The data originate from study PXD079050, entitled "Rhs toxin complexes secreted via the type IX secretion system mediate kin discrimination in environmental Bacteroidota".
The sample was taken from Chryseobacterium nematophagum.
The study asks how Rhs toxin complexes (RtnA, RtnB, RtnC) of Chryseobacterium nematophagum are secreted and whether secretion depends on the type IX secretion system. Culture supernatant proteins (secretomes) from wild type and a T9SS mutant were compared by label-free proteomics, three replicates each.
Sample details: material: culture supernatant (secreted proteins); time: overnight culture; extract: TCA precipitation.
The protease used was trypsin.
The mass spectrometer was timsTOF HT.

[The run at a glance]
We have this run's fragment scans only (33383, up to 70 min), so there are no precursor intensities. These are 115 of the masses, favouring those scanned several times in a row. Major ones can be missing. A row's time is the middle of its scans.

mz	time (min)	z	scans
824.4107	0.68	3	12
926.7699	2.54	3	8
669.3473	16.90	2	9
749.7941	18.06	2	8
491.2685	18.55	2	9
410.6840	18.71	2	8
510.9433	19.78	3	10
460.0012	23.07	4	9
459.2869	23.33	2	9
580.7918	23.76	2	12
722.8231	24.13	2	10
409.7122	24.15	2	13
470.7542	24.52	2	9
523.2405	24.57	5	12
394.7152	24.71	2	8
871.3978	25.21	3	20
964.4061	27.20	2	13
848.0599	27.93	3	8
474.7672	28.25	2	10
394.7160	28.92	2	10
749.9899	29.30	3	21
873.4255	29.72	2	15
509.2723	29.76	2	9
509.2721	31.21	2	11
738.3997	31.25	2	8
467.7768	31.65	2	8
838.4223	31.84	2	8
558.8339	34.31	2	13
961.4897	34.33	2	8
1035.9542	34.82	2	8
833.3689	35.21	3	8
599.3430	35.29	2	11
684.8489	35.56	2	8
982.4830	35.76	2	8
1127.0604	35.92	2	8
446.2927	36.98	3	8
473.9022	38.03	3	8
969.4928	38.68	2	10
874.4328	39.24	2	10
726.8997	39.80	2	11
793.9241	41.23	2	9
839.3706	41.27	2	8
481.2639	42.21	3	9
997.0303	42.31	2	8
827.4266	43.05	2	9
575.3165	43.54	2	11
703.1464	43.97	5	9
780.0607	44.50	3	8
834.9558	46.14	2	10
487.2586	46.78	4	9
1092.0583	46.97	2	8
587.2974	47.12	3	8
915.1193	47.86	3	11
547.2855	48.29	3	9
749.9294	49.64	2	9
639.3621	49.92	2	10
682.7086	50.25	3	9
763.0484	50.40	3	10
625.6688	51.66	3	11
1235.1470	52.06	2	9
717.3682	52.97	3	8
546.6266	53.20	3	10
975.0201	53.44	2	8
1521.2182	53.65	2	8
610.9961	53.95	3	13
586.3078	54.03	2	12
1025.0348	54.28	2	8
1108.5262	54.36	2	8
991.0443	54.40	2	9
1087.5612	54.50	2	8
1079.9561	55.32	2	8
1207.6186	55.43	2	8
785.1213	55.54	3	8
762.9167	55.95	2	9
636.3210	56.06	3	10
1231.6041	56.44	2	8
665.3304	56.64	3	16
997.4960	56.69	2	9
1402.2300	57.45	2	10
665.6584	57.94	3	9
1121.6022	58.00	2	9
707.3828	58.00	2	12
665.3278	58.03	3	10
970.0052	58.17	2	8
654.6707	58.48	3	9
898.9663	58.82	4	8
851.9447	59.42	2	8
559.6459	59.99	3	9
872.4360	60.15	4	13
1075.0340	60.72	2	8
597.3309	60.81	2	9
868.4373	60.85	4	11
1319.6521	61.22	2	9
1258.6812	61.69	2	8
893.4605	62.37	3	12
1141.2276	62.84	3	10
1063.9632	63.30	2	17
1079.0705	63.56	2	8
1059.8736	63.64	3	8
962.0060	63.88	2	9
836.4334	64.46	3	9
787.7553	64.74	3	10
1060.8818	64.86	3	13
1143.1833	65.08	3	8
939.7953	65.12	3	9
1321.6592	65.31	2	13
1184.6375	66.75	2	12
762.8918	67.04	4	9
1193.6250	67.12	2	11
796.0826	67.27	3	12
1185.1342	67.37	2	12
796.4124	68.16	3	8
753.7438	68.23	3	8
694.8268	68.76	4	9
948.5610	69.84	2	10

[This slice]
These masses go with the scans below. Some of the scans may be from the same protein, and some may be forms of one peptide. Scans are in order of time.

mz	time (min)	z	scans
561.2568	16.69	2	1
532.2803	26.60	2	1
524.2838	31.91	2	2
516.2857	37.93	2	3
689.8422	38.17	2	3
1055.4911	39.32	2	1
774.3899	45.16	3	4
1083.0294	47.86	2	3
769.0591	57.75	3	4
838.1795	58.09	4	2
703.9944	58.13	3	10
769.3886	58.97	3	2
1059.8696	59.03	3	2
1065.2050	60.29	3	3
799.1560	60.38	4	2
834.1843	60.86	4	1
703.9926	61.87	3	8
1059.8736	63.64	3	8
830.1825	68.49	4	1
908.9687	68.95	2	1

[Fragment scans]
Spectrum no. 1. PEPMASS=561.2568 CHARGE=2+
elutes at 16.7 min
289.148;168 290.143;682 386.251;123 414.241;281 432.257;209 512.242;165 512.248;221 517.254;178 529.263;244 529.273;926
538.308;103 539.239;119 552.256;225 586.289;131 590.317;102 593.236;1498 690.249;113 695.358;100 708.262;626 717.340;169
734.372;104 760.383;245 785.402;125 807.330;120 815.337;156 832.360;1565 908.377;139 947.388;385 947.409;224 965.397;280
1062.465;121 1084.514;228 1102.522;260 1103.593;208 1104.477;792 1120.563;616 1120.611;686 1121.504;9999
Interpretation: RGTVN(+0.98)GMDDR
Conf.: almost certain
Lower-ranked matches: none close
Matched peaks: y2 at 290.14, a4 at 386.25, b4 at 414.24, b5-NH3 at 512.25, b5 at 529.27, b6 at 586.29, y5 at 593.24, y6-H2O at 690.25, y6 at 708.26, b7 at 717.34, y7 at 807.33, b8-NH3 at 815.34, b8 at 832.36, y8 at 908.38, b9 at 947.39, y9 at 965.40, p at 1121.50

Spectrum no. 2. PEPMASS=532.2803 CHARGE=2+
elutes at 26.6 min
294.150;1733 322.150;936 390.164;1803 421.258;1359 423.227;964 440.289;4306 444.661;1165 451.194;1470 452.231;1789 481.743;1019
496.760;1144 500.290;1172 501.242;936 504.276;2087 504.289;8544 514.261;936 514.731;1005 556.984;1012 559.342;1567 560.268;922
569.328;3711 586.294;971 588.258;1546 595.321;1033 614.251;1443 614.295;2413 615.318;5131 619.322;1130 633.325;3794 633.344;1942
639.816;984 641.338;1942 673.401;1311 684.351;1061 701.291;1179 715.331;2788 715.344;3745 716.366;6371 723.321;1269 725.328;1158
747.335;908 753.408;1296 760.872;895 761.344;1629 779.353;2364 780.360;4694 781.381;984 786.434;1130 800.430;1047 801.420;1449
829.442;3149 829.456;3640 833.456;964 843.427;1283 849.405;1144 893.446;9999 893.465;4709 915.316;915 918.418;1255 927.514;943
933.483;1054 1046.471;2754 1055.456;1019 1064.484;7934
Interpretation: AVIM(+15.99)EPIM(+15.99)K
Conf.: almost certain
Lower-ranked matches: none close
Matched peaks: y2 at 294.15, y4-CH4SO at 440.29, y8++ at 496.76, y4 at 504.29, b5 at 560.27, y5-CH4SO at 569.33, y5-H2O at 615.32, y5 at 633.33, y6-CH4SO at 716.37, y6 at 780.36, y7-CH4SO at 829.44, y7 at 893.45

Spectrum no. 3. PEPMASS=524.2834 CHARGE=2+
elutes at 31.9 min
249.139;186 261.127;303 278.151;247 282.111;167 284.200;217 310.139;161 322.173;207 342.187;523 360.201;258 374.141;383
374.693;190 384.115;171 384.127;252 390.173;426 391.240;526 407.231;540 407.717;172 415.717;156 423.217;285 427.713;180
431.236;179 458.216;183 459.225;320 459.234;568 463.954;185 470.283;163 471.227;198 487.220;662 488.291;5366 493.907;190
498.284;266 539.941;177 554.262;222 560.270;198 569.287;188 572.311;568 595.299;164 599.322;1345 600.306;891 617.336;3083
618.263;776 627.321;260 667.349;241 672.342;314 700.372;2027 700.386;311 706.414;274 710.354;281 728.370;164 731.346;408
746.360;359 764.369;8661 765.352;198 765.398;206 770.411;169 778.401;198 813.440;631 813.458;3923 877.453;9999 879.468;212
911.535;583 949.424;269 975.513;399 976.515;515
Compared with scan 2, the neutral mass is about 15.99 Da lighter. The peaks in common include that scan's b5. Moved by the same mass: that scan's y2 to 278.15, y4 to 488.29, y5 to 617.34, y6 to 764.37, y7 to 877.45.
Interpretation: AVIM(+15.99)EPIMK
Conf.: almost certain
Lower-ranked matches: none close
Matched peaks: y2-NH3 at 261.13, y2 at 278.15, b3 at 284.20, internal PIM at 342.19, internal M(+15.99)EP at 374.14, y3 at 391.24, b4 at 431.24, y4-H2O at 470.28, internal EPIM at 471.23, internal IM(+15.99)EP at 487.22, y4 at 488.29, b5 at 560.27, y5-H2O at 599.32, y5-NH3 at 600.31, y5 at 617.34, y6-CH4SO at 700.37, b7-CH4SO at 706.41, y6-H2O at 746.36, y6 at 764.37, b7 at 770.41, y7-CH4SO at 813.46, y7 at 877.45, y8 at 976.52

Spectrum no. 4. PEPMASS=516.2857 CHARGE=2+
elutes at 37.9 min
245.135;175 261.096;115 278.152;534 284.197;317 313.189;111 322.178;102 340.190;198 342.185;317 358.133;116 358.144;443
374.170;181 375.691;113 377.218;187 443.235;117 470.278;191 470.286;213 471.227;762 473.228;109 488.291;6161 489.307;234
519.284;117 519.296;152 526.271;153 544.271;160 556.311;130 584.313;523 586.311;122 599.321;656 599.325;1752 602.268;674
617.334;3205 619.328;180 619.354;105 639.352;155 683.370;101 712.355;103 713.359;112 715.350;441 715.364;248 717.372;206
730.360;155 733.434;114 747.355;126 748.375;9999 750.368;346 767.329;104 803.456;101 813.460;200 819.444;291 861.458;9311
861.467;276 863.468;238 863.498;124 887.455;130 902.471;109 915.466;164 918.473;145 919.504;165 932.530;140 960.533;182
Compared with scan 3, the neutral mass is about 16.00 Da lighter. Shared peaks include scan 3's b3, y2, y4 and y5. Shifted by that mass: scan 3's y6 to 748.38, y7 to 861.46, y8 to 960.53.
Interpretation: AVIMEPIMK
Conf.: almost certain
Lower-ranked matches: none close
Matched peaks: y2 at 278.15, b3 at 284.20, internal EPI-H2O at 322.18, internal EPI at 340.19, internal PIM at 342.19, internal MEP at 358.14, y4-H2O at 470.28, internal IMEP at 471.23, y4 at 488.29, b5-H2O at 526.27, y5-H2O at 599.32, y5 at 617.33, y6-H2O at 730.36, y6 at 748.38, y7 at 861.46, y8 at 960.53

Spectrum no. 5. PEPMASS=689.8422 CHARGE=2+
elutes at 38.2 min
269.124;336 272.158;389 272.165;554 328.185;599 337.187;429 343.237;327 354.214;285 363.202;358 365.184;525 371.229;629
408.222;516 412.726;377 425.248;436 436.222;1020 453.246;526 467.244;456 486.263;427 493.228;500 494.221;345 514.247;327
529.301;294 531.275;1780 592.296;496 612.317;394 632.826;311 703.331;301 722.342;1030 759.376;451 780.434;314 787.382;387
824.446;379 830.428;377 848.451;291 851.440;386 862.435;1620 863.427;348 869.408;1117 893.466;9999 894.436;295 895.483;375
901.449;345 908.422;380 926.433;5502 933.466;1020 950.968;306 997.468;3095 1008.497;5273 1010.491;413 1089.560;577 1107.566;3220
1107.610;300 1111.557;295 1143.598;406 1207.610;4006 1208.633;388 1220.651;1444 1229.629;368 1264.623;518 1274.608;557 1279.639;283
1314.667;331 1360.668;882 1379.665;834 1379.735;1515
Interpretation: NGPLAGFEVEAM(+15.99)K
Conf.: almost certain
Lower-ranked matches: none close
Matched peaks: b3 at 269.12, y3 at 365.18, a5 at 425.25, b5-NH3 at 436.22, b5 at 453.25, y4 at 494.22, y5-CH4SO at 529.30, y12++ at 632.83, y6 at 722.34, y8-CH4SO at 862.44, y7 at 869.41, y8-H2O at 908.42, y8 at 926.43, y9-CH4SO at 933.47, y9 at 997.47, y11-CH4SO at 1143.60, y11 at 1207.61, y12 at 1264.62

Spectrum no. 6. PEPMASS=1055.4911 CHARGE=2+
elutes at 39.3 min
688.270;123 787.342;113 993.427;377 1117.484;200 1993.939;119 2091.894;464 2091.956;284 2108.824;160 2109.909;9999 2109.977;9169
Interpretation: DGSYHQVDSDQLSFELAAK
Conf.: about even
Lower-ranked matches: none close
Matched peaks: b6 at 688.27, b7 at 787.34, p at 2109.98

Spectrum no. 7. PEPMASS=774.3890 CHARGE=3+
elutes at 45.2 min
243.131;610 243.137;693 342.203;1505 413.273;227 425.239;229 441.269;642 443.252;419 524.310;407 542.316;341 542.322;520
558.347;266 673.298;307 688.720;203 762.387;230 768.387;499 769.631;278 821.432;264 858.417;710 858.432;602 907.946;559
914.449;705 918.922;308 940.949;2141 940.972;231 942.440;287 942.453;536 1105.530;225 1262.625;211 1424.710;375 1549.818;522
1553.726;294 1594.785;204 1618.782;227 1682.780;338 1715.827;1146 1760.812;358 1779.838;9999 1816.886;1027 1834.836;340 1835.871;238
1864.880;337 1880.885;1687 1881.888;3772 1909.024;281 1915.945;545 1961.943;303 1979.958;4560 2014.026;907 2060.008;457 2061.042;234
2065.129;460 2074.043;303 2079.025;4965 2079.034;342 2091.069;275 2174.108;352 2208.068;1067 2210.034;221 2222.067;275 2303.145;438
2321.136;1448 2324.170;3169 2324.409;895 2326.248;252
Interpretation: LEVVTPEEYM(+15.99)GDIVGDLNRR
Conf.: highly likely
Lower-ranked matches: none close
Matched peaks: b2 at 243.13, b3 at 342.20, b4 at 441.27, b5-H2O at 524.31, b5 at 542.32, y4 at 558.35, p-H2O+++ at 768.39, y16++ at 940.95, y12 at 1424.71, y13 at 1553.73, y14-CH4SO at 1618.78, y14 at 1682.78, y15-CH4SO at 1715.83, y15 at 1779.84, y16-CH4SO at 1816.89, y16 at 1880.89, y16 iso1 at 1881.89, y17-CH4SO at 1915.95, y17-H2O at 1961.94, y17 at 1979.96, y18-H2O at 2061.04, y18 at 2079.03, y19 at 2208.07, p at 2321.14

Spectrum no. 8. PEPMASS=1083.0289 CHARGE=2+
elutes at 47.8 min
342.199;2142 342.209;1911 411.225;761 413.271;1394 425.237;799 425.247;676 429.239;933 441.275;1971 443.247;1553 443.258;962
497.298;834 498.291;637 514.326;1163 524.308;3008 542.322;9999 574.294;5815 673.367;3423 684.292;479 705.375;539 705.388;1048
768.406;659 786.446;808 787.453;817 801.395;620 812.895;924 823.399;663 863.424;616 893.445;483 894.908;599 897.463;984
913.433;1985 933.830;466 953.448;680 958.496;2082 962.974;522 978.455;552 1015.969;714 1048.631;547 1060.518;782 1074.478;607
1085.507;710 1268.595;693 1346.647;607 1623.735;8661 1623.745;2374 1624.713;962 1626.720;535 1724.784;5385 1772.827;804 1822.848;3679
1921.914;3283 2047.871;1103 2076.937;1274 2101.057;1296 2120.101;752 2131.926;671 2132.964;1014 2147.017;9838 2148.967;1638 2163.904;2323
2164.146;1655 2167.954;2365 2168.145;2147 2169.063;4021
Against scan 7, the neutral mass is about 156.10 Da lighter. Shared peaks include that scan's b3, b4 and b5. Shifted by that mass: that scan's y12 to 1268.60 (y11 here), y15 to 1623.74 (y14 here), y16 to 1724.78 (y15 here).
Interpretation: LEVVTPEEYM(+15.99)GDIVGDLNR
Conf.: almost certain
Lower-ranked matches: none close
Matched peaks: b3 at 342.20, b4 at 441.28, a5 at 514.33, b5-H2O at 524.31, b5 at 542.32, y5 at 574.29, y6 at 673.37, b7 at 768.41, y7 at 786.45, y7 iso1 at 787.45, b8 at 897.46, y17-NH3++ at 953.45, y9 at 958.50, b9 at 1060.52, y11 at 1268.60, y14 at 1623.74, y15 at 1724.78

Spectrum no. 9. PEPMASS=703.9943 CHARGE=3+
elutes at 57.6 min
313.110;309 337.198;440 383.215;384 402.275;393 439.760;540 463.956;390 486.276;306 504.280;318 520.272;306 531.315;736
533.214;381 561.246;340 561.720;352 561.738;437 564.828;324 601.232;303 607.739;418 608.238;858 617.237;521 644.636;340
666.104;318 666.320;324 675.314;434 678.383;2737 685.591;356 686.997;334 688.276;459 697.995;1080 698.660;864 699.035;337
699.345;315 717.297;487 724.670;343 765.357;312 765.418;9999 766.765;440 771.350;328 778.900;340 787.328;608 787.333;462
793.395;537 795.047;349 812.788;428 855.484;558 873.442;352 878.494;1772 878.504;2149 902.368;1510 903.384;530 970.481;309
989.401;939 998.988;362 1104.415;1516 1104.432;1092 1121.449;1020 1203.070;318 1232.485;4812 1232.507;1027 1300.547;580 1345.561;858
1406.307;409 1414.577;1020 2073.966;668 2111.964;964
Interpretation: DGSYHQVDSDQLSFELAAK
Conf.: almost certain
Lower-ranked matches: none close
Matched peaks: y7++ at 383.22, y4 at 402.28, y8++ at 439.76, y5 at 531.32, b11-H2O++ at 607.74, b11-NH3++ at 608.24, y6 at 678.38, b6 at 688.28, p-H2O+++ at 698.00, y7 at 765.42, b7 at 787.33, y8 at 878.49, b8 at 902.37, b9 at 989.40, b10 at 1104.42, b11 at 1232.49, b12 at 1345.56, b13-H2O at 1414.58

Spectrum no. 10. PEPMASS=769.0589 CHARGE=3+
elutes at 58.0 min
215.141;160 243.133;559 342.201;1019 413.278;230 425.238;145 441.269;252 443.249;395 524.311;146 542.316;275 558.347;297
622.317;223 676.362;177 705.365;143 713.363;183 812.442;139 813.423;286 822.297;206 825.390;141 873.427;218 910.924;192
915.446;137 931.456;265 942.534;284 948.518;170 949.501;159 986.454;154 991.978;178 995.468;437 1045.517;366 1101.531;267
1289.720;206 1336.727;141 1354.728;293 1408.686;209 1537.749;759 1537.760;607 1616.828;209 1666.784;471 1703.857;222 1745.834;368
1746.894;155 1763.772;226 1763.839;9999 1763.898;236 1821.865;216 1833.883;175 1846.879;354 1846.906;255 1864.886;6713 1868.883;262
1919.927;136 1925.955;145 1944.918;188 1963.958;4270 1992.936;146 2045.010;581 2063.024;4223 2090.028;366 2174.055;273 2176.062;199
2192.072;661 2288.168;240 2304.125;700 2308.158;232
Against scan 7, this peptide measures about 15.99 Da lighter. The peaks in common include scan 7's b2, b3, b4, b5 and y4. Shifted by that mass: that scan's y13 to 1537.75, y14 to 1666.78, y15 to 1763.84, y16 to 1864.89, y17 to 1963.96.
Interpretation: LEVVTPEEYMGDIVGDLNRR
Conf.: almost certain
Lower-ranked matches: none close
Matched peaks: a2 at 215.14, b2 at 243.13, b3 at 342.20, a4 at 413.28, b4 at 441.27, b5-H2O at 524.31, b5 at 542.32, y4 at 558.35, y6-NH3 at 713.36, y7-NH3 at 812.44, y14-NH3++ at 825.39, y15-H2O++ at 873.43, y8 at 942.53, y12 at 1408.69, y13 at 1537.75, y14 at 1666.78, y15-H2O at 1745.83, y15 at 1763.84, y16-H2O at 1846.88, y16 at 1864.89, y17 at 1963.96, y18-H2O at 2045.01, y18 at 2063.02, y19-H2O at 2174.06, y19 at 2192.07

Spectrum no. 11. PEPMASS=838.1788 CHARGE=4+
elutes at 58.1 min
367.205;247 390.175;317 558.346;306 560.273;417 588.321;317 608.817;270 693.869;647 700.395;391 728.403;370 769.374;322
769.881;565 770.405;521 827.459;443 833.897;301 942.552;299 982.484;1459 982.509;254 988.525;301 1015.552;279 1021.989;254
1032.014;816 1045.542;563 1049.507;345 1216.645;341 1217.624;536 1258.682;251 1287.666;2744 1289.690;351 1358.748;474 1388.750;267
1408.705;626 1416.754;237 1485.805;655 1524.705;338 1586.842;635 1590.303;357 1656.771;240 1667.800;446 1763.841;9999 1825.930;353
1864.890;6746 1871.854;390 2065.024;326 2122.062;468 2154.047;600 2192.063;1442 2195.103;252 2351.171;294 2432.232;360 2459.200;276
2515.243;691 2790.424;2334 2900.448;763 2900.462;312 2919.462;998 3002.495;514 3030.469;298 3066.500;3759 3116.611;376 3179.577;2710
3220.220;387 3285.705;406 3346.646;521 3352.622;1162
Against scan 2, this peptide measures about 2286.14 Da heavier. The peaks in common include that scan's b5. Shifted by that mass: that scan's y4 to 2790.42 (y24 here), y5 to 2919.46 (y25 here), y6 to 3066.50 (y26 here), y7 to 3179.58 (y27 here).
Interpretation: AVIM(+15.99)EPIM(+15.99)KLEVVTPEEYMGDIVGDLNRR
Conf.: almost certain
Lower-ranked matches: none close
Matched peaks: y4 at 558.35, b5 at 560.27, b12++ at 693.87, internal PIM(+15.99)KLE at 728.40, y13++ at 769.37, y13++ iso1 at 769.88, b7 at 770.41, y14++ at 833.90, y8 at 942.55, y17++ at 982.48, y18++ at 1032.01, b9 at 1045.54, b11 at 1287.67, y12 at 1408.71, b13 at 1485.81, b14 at 1586.84, y27++ at 1590.30, y15 at 1763.84, y16 at 1864.89, y19 at 2192.06, y24 at 2790.42, y25 at 2919.46, y26-CH4SO at 3002.50, y26 at 3066.50, y27 at 3179.58

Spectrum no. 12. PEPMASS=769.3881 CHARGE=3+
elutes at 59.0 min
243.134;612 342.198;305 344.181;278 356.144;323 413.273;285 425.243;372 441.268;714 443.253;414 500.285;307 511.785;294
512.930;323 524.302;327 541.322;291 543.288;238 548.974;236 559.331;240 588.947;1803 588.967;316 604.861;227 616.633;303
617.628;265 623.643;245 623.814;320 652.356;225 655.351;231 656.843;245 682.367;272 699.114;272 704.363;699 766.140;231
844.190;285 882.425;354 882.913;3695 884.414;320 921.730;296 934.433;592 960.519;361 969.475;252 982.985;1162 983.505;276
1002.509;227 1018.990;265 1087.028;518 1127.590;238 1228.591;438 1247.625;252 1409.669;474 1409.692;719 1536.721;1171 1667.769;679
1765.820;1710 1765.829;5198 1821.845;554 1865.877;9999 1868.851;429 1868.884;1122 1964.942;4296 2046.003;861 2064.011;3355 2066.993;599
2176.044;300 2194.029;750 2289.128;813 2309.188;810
Against scan 10, the neutral mass is about 0.99 Da heavier. The peaks in common include scan 10's b2, b3 and b4. Shifted by that mass: that scan's y4 to 559.33, y12 to 1409.69, y14 to 1667.77, y16 to 1865.88, y17 to 1964.94.
Interpretation: LEVVTPEEYMGDIVGDLN(+0.98)RR
Conf.: more likely than not
Lower-ranked matches: none close
Matched peaks: b2 at 243.13, b3 at 342.20, internal PEE at 356.14, a4 at 413.27, b4 at 441.27, b5-H2O at 524.30, y4-H2O at 541.32, y4 at 559.33, y11++ at 623.81, y15++ at 882.91, y17++ at 982.99, y12 at 1409.69, y14 at 1667.77, y16 at 1865.88, y17 at 1964.94, y18-H2O at 2046.00, y18 at 2064.01, y19-NH3 at 2176.04

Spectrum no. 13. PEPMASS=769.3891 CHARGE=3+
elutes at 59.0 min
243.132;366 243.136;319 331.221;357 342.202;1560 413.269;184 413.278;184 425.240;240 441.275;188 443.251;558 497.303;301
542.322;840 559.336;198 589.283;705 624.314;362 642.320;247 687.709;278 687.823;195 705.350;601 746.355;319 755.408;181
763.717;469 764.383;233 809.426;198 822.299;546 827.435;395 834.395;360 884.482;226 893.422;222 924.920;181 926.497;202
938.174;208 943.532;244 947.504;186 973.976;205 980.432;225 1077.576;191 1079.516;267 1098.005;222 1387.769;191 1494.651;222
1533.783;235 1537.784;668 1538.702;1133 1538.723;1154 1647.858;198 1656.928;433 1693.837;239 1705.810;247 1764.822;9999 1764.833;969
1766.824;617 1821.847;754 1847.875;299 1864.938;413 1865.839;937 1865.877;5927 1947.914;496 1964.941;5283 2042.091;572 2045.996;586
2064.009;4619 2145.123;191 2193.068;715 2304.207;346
Against scan 10, this peptide measures about 0.99 Da heavier. Shared peaks include scan 10's b2, b3, b4 and b5. Moved by the same mass: that scan's y4 to 559.34, y8 to 943.53, y13 to 1538.72, y15 to 1764.82, y16 to 1865.88.
Interpretation: LEVVTPEEYMGDIVGDLN(+0.98)RR
Conf.: highly likely
Lower-ranked matches: none close
Matched peaks: b2 at 243.13, y2 at 331.22, b3 at 342.20, a4 at 413.28, b4 at 441.28, b5 at 542.32, y4 at 559.34, y12++ at 705.35, p-NH3+++ at 763.72, y14++ at 834.40, y16-NH3++ at 924.92, y8-NH3 at 926.50, y8 at 943.53, y17-H2O++ at 973.98, y13 at 1538.72, y15 at 1764.82, y16-H2O at 1847.88, y16 at 1865.88, y17-NH3 at 1947.91, y17 at 1964.94, y18-H2O at 2046.00, y18 at 2064.01, y19 at 2193.07

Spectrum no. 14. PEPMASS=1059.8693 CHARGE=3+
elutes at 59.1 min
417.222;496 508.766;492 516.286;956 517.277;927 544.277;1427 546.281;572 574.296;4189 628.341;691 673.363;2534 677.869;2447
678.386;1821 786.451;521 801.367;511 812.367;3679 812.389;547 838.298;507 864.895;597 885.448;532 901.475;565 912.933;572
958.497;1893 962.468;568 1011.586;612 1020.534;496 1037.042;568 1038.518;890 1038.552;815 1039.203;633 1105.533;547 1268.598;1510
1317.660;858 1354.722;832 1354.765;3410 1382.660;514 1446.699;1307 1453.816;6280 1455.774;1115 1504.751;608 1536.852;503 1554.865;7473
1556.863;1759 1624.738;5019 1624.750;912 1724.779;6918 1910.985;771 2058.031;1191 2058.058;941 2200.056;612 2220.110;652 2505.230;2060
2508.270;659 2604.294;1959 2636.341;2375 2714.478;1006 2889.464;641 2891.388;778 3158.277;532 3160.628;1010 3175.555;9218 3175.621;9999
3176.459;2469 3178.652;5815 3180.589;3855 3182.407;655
Relative to scan 8, this peptide measures about 1012.54 Da heavier. Shared peaks include scan 8's y5, y6, y7, y9, y11 and y15. Shifted by that mass: that scan's b3 to 1354.77 (b12 here), b4 to 1453.82 (b13 here), b5 to 1554.87 (b14 here).
Interpretation: AVIMEPIMKLEVVTPEEYM(+15.99)GDIVGDLNR
Conf.: almost certain
Lower-ranked matches: none close
Matched peaks: a5 at 516.29, y4 at 517.28, b5 at 544.28, y5 at 574.30, b11++ at 628.34, y6 at 673.36, b12++ at 677.87, y7 at 786.45, y14++ at 812.37, b8 at 885.45, y8 at 901.48, y9 at 958.50, b18++ at 1037.04, y10 at 1105.53, y11 at 1268.60, y23++ at 1317.66, b12 at 1354.77, b13 at 1453.82, b14-H2O at 1536.85, b14 at 1554.87, y15 at 1724.78, b19 at 2220.11, b22 at 2505.23, b23 at 2604.29, b26 at 2889.46

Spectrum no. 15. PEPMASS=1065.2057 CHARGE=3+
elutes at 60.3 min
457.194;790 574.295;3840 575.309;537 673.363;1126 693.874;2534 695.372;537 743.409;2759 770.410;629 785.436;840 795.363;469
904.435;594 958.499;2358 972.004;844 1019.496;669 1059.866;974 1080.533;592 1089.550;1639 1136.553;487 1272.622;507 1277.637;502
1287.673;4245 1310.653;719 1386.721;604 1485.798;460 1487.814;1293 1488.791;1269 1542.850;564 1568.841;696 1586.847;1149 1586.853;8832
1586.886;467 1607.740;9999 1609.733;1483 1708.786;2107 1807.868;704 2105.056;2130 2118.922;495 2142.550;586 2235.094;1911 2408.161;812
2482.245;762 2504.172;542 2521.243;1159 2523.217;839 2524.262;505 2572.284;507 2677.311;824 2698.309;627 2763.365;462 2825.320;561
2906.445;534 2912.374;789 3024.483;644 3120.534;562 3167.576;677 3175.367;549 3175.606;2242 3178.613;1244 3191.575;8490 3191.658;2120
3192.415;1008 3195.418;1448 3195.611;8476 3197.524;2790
Compared with scan 14, the neutral mass is about 16.01 Da heavier. Shared peaks include scan 14's y5, y6 and y9. Moved by the same mass: scan 14's b22 to 2521.24.
Interpretation: AVIM(+15.99)EPIM(+15.99)KLEVVTPEEYMGDIVGDLNR
Conf.: highly likely
Lower-ranked matches: none close
Matched peaks: internal TPEE at 457.19, y5 at 574.30, y6 at 673.36, b12++ at 693.87, b13++ at 743.41, b7 at 770.41, y14-H2O++ at 795.36, y16++ at 904.44, y9 at 958.50, b11 at 1287.67, b23++ at 1310.65, b13 at 1485.80, b14-H2O at 1568.84, b14 at 1586.85, y14 at 1607.74, y15 at 1708.79, y16 at 1807.87, b18 at 2105.06, b21 at 2408.16, b22 at 2521.24, b24 at 2677.31, y24 at 2763.37

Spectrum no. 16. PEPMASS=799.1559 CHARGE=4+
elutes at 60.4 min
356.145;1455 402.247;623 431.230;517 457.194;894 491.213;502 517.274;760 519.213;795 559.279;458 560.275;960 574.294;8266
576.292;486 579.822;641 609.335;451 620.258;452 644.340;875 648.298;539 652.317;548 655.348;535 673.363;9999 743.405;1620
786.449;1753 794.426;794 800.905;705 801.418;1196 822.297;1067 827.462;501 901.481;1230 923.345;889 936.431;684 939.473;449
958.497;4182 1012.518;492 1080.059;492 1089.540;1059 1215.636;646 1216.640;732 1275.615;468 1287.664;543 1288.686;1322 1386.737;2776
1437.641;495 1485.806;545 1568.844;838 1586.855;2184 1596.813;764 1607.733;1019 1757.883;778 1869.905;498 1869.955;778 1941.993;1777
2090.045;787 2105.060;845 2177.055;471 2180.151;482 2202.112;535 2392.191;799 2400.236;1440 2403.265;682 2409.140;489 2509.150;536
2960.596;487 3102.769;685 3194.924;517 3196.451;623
Same neutral mass as scan 15, in a different charge state and at about the same time. Recurring here: that scan's b13, b13++, b14, b18, y5, y6, y9 and y14.
Interpretation: AVIM(+15.99)EPIM(+15.99)KLEVVTPEEYMGDIVGDLNR
Conf.: almost certain
Lower-ranked matches: none close
Matched peaks: internal PEE at 356.15, y3 at 402.25, b4 at 431.23, internal TPEE at 457.19, y4 at 517.27, internal PEEY at 519.21, b5 at 560.28, y5 at 574.29, b10++ at 579.82, b11++ at 644.34, y6-H2O at 655.35, y6 at 673.36, b13++ at 743.41, y7 at 786.45, y8 at 901.48, y9 at 958.50, y10 at 1089.54, b11 at 1287.66, b12 at 1386.74, b13 at 1485.81, b14-H2O at 1568.84, b14 at 1586.86, y14 at 1607.73, b17 at 1941.99, b18 at 2105.06

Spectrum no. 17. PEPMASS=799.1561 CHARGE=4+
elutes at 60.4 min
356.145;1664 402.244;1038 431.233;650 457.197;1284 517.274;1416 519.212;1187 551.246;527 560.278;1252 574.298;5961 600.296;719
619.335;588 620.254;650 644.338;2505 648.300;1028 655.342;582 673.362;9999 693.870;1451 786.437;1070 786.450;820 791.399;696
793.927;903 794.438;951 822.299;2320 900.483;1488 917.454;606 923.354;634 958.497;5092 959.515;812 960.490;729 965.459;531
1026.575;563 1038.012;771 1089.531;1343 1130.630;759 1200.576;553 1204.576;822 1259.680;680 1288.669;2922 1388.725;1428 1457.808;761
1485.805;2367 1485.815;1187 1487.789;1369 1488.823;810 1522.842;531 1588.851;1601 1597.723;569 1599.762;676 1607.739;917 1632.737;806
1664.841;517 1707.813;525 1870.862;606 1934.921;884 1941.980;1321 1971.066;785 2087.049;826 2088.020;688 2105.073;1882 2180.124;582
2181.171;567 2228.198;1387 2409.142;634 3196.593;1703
The same neutral mass as scan 15, in a different charge state and at about the same time. The peaks in common include scan 15's b12++, b13, b18, y5, y6, y9 and y14.
Interpretation: AVIM(+15.99)EPIM(+15.99)KLEVVTPEEYMGDIVGDLNR
Conf.: almost certain
Lower-ranked matches: none close
Matched peaks: internal PEE at 356.15, y3 at 402.24, b4 at 431.23, internal TPEE at 457.20, y4 at 517.27, internal PEEY at 519.21, b5 at 560.28, y5 at 574.30, b11++ at 644.34, y6-H2O at 655.34, y6 at 673.36, b12++ at 693.87, y7 at 786.45, b14++ at 793.93, b8 at 917.45, y9 at 958.50, y10 at 1089.53, b21++ at 1204.58, a13 at 1457.81, b13 at 1485.81, y14 at 1607.74, b17 at 1941.98, b18-H2O at 2087.05, b18-NH3 at 2088.02, b18 at 2105.07

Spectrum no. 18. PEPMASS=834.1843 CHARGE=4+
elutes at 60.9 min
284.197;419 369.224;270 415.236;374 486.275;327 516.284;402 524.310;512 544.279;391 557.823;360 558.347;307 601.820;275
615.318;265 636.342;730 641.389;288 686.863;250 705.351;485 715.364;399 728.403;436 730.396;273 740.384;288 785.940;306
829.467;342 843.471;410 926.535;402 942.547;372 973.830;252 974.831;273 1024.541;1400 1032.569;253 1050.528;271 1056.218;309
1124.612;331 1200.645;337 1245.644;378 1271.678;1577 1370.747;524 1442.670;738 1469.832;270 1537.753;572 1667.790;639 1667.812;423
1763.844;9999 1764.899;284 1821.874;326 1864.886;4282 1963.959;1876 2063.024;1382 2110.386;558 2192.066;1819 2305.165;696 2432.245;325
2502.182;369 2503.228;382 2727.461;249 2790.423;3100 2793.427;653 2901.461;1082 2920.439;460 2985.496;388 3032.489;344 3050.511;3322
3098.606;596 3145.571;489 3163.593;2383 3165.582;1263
Against scan 11, this peptide measures about 15.98 Da lighter. The peaks in common include scan 11's y4, y8, y15, y16, y19 and y24. Shifted by that mass: that scan's b11 to 1271.68, b13 to 1469.83, y26 to 3050.51, y27 to 3163.59.
Interpretation: AVIMEPIM(+15.99)KLEVVTPEEYMGDIVGDLNRR
Conf.: almost certain
Lower-ranked matches: none close
Matched peaks: b3 at 284.20, b4 at 415.24, internal PIM(+15.99)K at 486.28, a5 at 516.28, b5 at 544.28, y4 at 558.35, b11++ at 636.34, internal PIM(+15.99)KLE at 728.40, y6 at 730.40, b14++ at 785.94, y7 at 829.47, y8 at 942.55, y25+++ at 973.83, b10-H2O at 1124.61, y11 at 1245.64, b11 at 1271.68, b12 at 1370.75, b13 at 1469.83, y13 at 1537.75, y15 at 1763.84, y16 at 1864.89, y17 at 1963.96, y18 at 2063.02, y19 at 2192.07, y20 at 2305.17, y24 at 2790.42, y25-H2O at 2901.46, b27-H2O at 2985.50, y26-H2O at 3032.49, y26 at 3050.51, y27-H2O at 3145.57, y27 at 3163.59

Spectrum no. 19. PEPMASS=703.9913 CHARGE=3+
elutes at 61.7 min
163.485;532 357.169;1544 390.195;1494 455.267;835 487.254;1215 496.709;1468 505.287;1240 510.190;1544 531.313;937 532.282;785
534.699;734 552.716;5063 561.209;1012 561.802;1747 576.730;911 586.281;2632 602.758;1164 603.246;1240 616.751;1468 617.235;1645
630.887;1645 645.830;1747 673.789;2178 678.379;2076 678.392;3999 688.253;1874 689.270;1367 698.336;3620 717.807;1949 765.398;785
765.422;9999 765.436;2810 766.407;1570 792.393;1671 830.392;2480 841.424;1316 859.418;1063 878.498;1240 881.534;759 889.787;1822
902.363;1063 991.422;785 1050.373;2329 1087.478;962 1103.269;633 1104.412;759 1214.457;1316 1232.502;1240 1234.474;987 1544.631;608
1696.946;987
Same precursor as scan 9, but 4 min later. Recurring here: scan 9's b8, b10, b11, y5, y6, y7 and y8.
Interpretation: DGSYHQVDSDQLSFELAAK
Conf.: highly likely
Lower-ranked matches: none close
Matched peaks: y5 at 531.31, b10++ at 552.72, b11++ at 616.75, y6 at 678.38, y7 at 765.42, y8 at 878.50, b8 at 902.36, b10 at 1104.41, b11-H2O at 1214.46, b11 at 1232.50

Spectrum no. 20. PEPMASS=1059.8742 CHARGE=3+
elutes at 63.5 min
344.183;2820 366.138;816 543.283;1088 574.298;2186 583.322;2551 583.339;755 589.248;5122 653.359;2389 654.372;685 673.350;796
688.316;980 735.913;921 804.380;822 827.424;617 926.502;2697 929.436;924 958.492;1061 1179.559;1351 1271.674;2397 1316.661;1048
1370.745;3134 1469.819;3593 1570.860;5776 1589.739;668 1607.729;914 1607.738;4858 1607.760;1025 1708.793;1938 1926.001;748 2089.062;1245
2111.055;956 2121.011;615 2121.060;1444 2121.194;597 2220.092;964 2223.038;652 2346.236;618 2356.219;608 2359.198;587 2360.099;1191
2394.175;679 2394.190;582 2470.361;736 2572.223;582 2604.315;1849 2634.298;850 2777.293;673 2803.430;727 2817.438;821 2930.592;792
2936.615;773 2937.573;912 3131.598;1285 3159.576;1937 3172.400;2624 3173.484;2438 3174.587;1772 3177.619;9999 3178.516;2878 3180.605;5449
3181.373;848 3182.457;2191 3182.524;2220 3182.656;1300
The same precursor as scan 14, but 4 min later. A modification may sit on another residue here, which would move the fragments between the two sites. The peaks in common include that scan's b19, b23, y5, y6 and y9.
Interpretation: AVIMEPIM(+15.99)KLEVVTPEEYMGDIVGDLNR
Conf.: about even
Lower-ranked matches: AVIM(+15.99)EPIMKLEVVTPEEYMGDIVGDLNR (less likely)
Matched peaks (top candidate): y5 at 574.30, y6 at 673.35, y14++ at 804.38, y9 at 958.49, b11 at 1271.67, b12 at 1370.75, b13 at 1469.82, b14 at 1570.86, y14-H2O at 1589.74, y14 at 1607.74, y15 at 1708.79, b17 at 1926.00, b18 at 2089.06, b19 at 2220.09, b23 at 2604.32, y23 at 2634.30

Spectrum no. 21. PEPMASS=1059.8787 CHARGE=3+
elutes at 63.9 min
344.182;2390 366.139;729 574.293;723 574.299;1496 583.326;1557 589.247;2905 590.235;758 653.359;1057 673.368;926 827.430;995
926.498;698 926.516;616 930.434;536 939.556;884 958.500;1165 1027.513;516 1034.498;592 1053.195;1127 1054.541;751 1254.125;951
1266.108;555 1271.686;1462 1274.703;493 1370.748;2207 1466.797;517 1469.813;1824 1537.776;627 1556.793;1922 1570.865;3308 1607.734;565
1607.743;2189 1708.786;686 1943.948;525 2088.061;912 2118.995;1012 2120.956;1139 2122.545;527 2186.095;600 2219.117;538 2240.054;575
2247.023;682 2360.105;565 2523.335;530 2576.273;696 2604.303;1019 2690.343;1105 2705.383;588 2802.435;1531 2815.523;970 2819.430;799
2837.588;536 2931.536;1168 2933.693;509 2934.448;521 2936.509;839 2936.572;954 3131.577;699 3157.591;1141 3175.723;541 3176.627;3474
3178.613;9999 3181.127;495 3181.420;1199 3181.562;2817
Same precursor as scan 14, but 5 min later. A modification may sit on another residue here, which would move the fragments between the two sites. The peaks in common include that scan's b23, y5, y6 and y9.
Interpretation: AVIMEPIM(+15.99)KLEVVTPEEYMGDIVGDLNR
Conf.: about even
Lower-ranked matches: AVIM(+15.99)EPIMKLEVVTPEEYMGDIVGDLNR (about even)
Matched peaks (top candidate): y5 at 574.29, y6 at 673.37, y9 at 958.50, b11 at 1271.69, b12 at 1370.75, b13 at 1469.81, b14 at 1570.87, y14 at 1607.73, y15 at 1708.79, b23 at 2604.30

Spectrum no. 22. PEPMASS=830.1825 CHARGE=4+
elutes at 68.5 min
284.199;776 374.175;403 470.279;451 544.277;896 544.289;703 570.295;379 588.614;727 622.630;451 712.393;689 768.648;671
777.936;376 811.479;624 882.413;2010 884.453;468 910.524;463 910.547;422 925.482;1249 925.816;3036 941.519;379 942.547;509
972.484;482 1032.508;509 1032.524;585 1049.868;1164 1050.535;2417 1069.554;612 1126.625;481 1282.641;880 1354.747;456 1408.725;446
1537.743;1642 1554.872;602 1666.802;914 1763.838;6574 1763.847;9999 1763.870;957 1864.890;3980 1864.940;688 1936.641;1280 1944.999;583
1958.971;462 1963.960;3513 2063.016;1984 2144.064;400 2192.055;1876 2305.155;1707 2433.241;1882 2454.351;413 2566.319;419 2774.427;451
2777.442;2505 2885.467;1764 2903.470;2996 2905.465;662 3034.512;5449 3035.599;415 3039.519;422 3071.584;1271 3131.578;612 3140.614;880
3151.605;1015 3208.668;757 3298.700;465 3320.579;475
Compared with scan 18, this peptide measures about 16.01 Da lighter. Recurring here: scan 18's y8, y13, y15, y16, y17, y18, y19 and y20. Moved by the same mass, divided by the ion's charge: that scan's b12 to 1354.75, b14++ to 777.94, y24 to 2774.43, y26 to 3034.51.
Interpretation: AVIMEPIMKLEVVTPEEYMGDIVGDLNRR
Conf.: almost certain
Lower-ranked matches: none close
Matched peaks: b3 at 284.20, internal IME at 374.18, internal PIMK at 470.28, b5 at 544.28, y15+++ at 588.61, y6-H2O at 712.39, b14++ at 777.94, y15++ at 882.41, y24+++ at 925.48, y24+++ iso1 at 925.82, y8 at 942.55, y27+++ at 1049.87, b10 at 1126.63, y22++ at 1282.64, b12 at 1354.75, y13 at 1537.74, b14 at 1554.87, y14 at 1666.80, y15 at 1763.84, y16 at 1864.89, y17 at 1963.96, y18 at 2063.02, y19 at 2192.06, y20 at 2305.16, y21 at 2433.24, y24 at 2774.43, y25-H2O at 2885.47, y25 at 2903.47, y26 at 3034.51

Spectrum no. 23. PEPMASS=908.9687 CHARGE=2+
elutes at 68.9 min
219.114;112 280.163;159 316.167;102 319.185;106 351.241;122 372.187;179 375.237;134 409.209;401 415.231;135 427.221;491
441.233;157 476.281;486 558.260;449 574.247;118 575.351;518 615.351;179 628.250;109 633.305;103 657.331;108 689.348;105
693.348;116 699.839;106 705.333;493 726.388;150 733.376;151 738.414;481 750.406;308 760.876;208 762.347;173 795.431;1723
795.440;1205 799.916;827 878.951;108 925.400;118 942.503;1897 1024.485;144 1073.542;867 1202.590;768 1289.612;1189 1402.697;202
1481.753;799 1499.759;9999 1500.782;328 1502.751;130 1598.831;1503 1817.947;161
Interpretation: AFVPLSEMFGYVTSLR
Conf.: almost certain
Lower-ranked matches: none close
Matched peaks: b2 at 219.11, y3 at 375.24, b4 at 415.23, internal PLSE at 427.22, y4 at 476.28, internal PLSEM at 558.26, y5 at 575.35, b6 at 615.35, y12-NH3++ at 693.35, b7-H2O at 726.39, y6 at 738.41, y7 at 795.44, y14++ at 799.92, y8 at 942.50, y9 at 1073.54, y10 at 1202.59, y11 at 1289.61, y12 at 1402.70, y13-H2O at 1481.75, y13 at 1499.76, y14 at 1598.83

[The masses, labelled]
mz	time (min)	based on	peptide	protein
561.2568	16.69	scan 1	RGTVN(+0.98)GMDDR	fusA
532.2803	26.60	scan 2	AVIM(+15.99)EPIM(+15.99)K	fusA
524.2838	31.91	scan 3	AVIM(+15.99)EPIMK	fusA
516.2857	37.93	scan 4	AVIMEPIMK	fusA
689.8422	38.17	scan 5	NGPLAGFEVEAM(+15.99)K	fusA
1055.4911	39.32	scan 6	DGSYHQVDSDQLSFELAAK (uncertain)	fusA, if the peptide is right
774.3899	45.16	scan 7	LEVVTPEEYM(+15.99)GDIVGDLNRR	fusA
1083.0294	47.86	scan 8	LEVVTPEEYM(+15.99)GDIVGDLNR	fusA
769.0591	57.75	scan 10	LEVVTPEEYMGDIVGDLNRR	fusA
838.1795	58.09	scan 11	AVIM(+15.99)EPIM(+15.99)KLEVVTPEEYMGDIVGDLNRR	fusA
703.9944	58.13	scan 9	DGSYHQVDSDQLSFELAAK	fusA
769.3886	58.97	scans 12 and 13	LEVVTPEEYMGDIVGDLN(+0.98)RR	fusA
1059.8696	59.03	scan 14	AVIMEPIMKLEVVTPEEYM(+15.99)GDIVGDLNR	fusA
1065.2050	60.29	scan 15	AVIM(+15.99)EPIM(+15.99)KLEVVTPEEYMGDIVGDLNR	fusA
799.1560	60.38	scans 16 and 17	AVIM(+15.99)EPIM(+15.99)KLEVVTPEEYMGDIVGDLNR	fusA
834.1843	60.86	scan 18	AVIMEPIM(+15.99)KLEVVTPEEYMGDIVGDLNRR	fusA
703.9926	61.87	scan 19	DGSYHQVDSDQLSFELAAK	fusA
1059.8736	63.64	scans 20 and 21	AVIMEPIM(+15.99)KLEVVTPEEYMGDIVGDLNR (site uncertain)	fusA
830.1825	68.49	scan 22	AVIMEPIMKLEVVTPEEYMGDIVGDLNRR	fusA
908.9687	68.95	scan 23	AFVPLSEMFGYVTSLR	fusA

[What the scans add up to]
- Scans 1, 2, 3, 4, 5, 7, 8, 9, 10, 11, 13, 14, 15, 16, 17, 18, 19, 20, 21, 22 and 23: 9 peptides of Elongation factor G (fusA, A0A3M7LG00). These scans cover residues 564-576, 581-599, 611-649 and 657-672 of its 705 residues. Scans 6 and 12 may belong here too.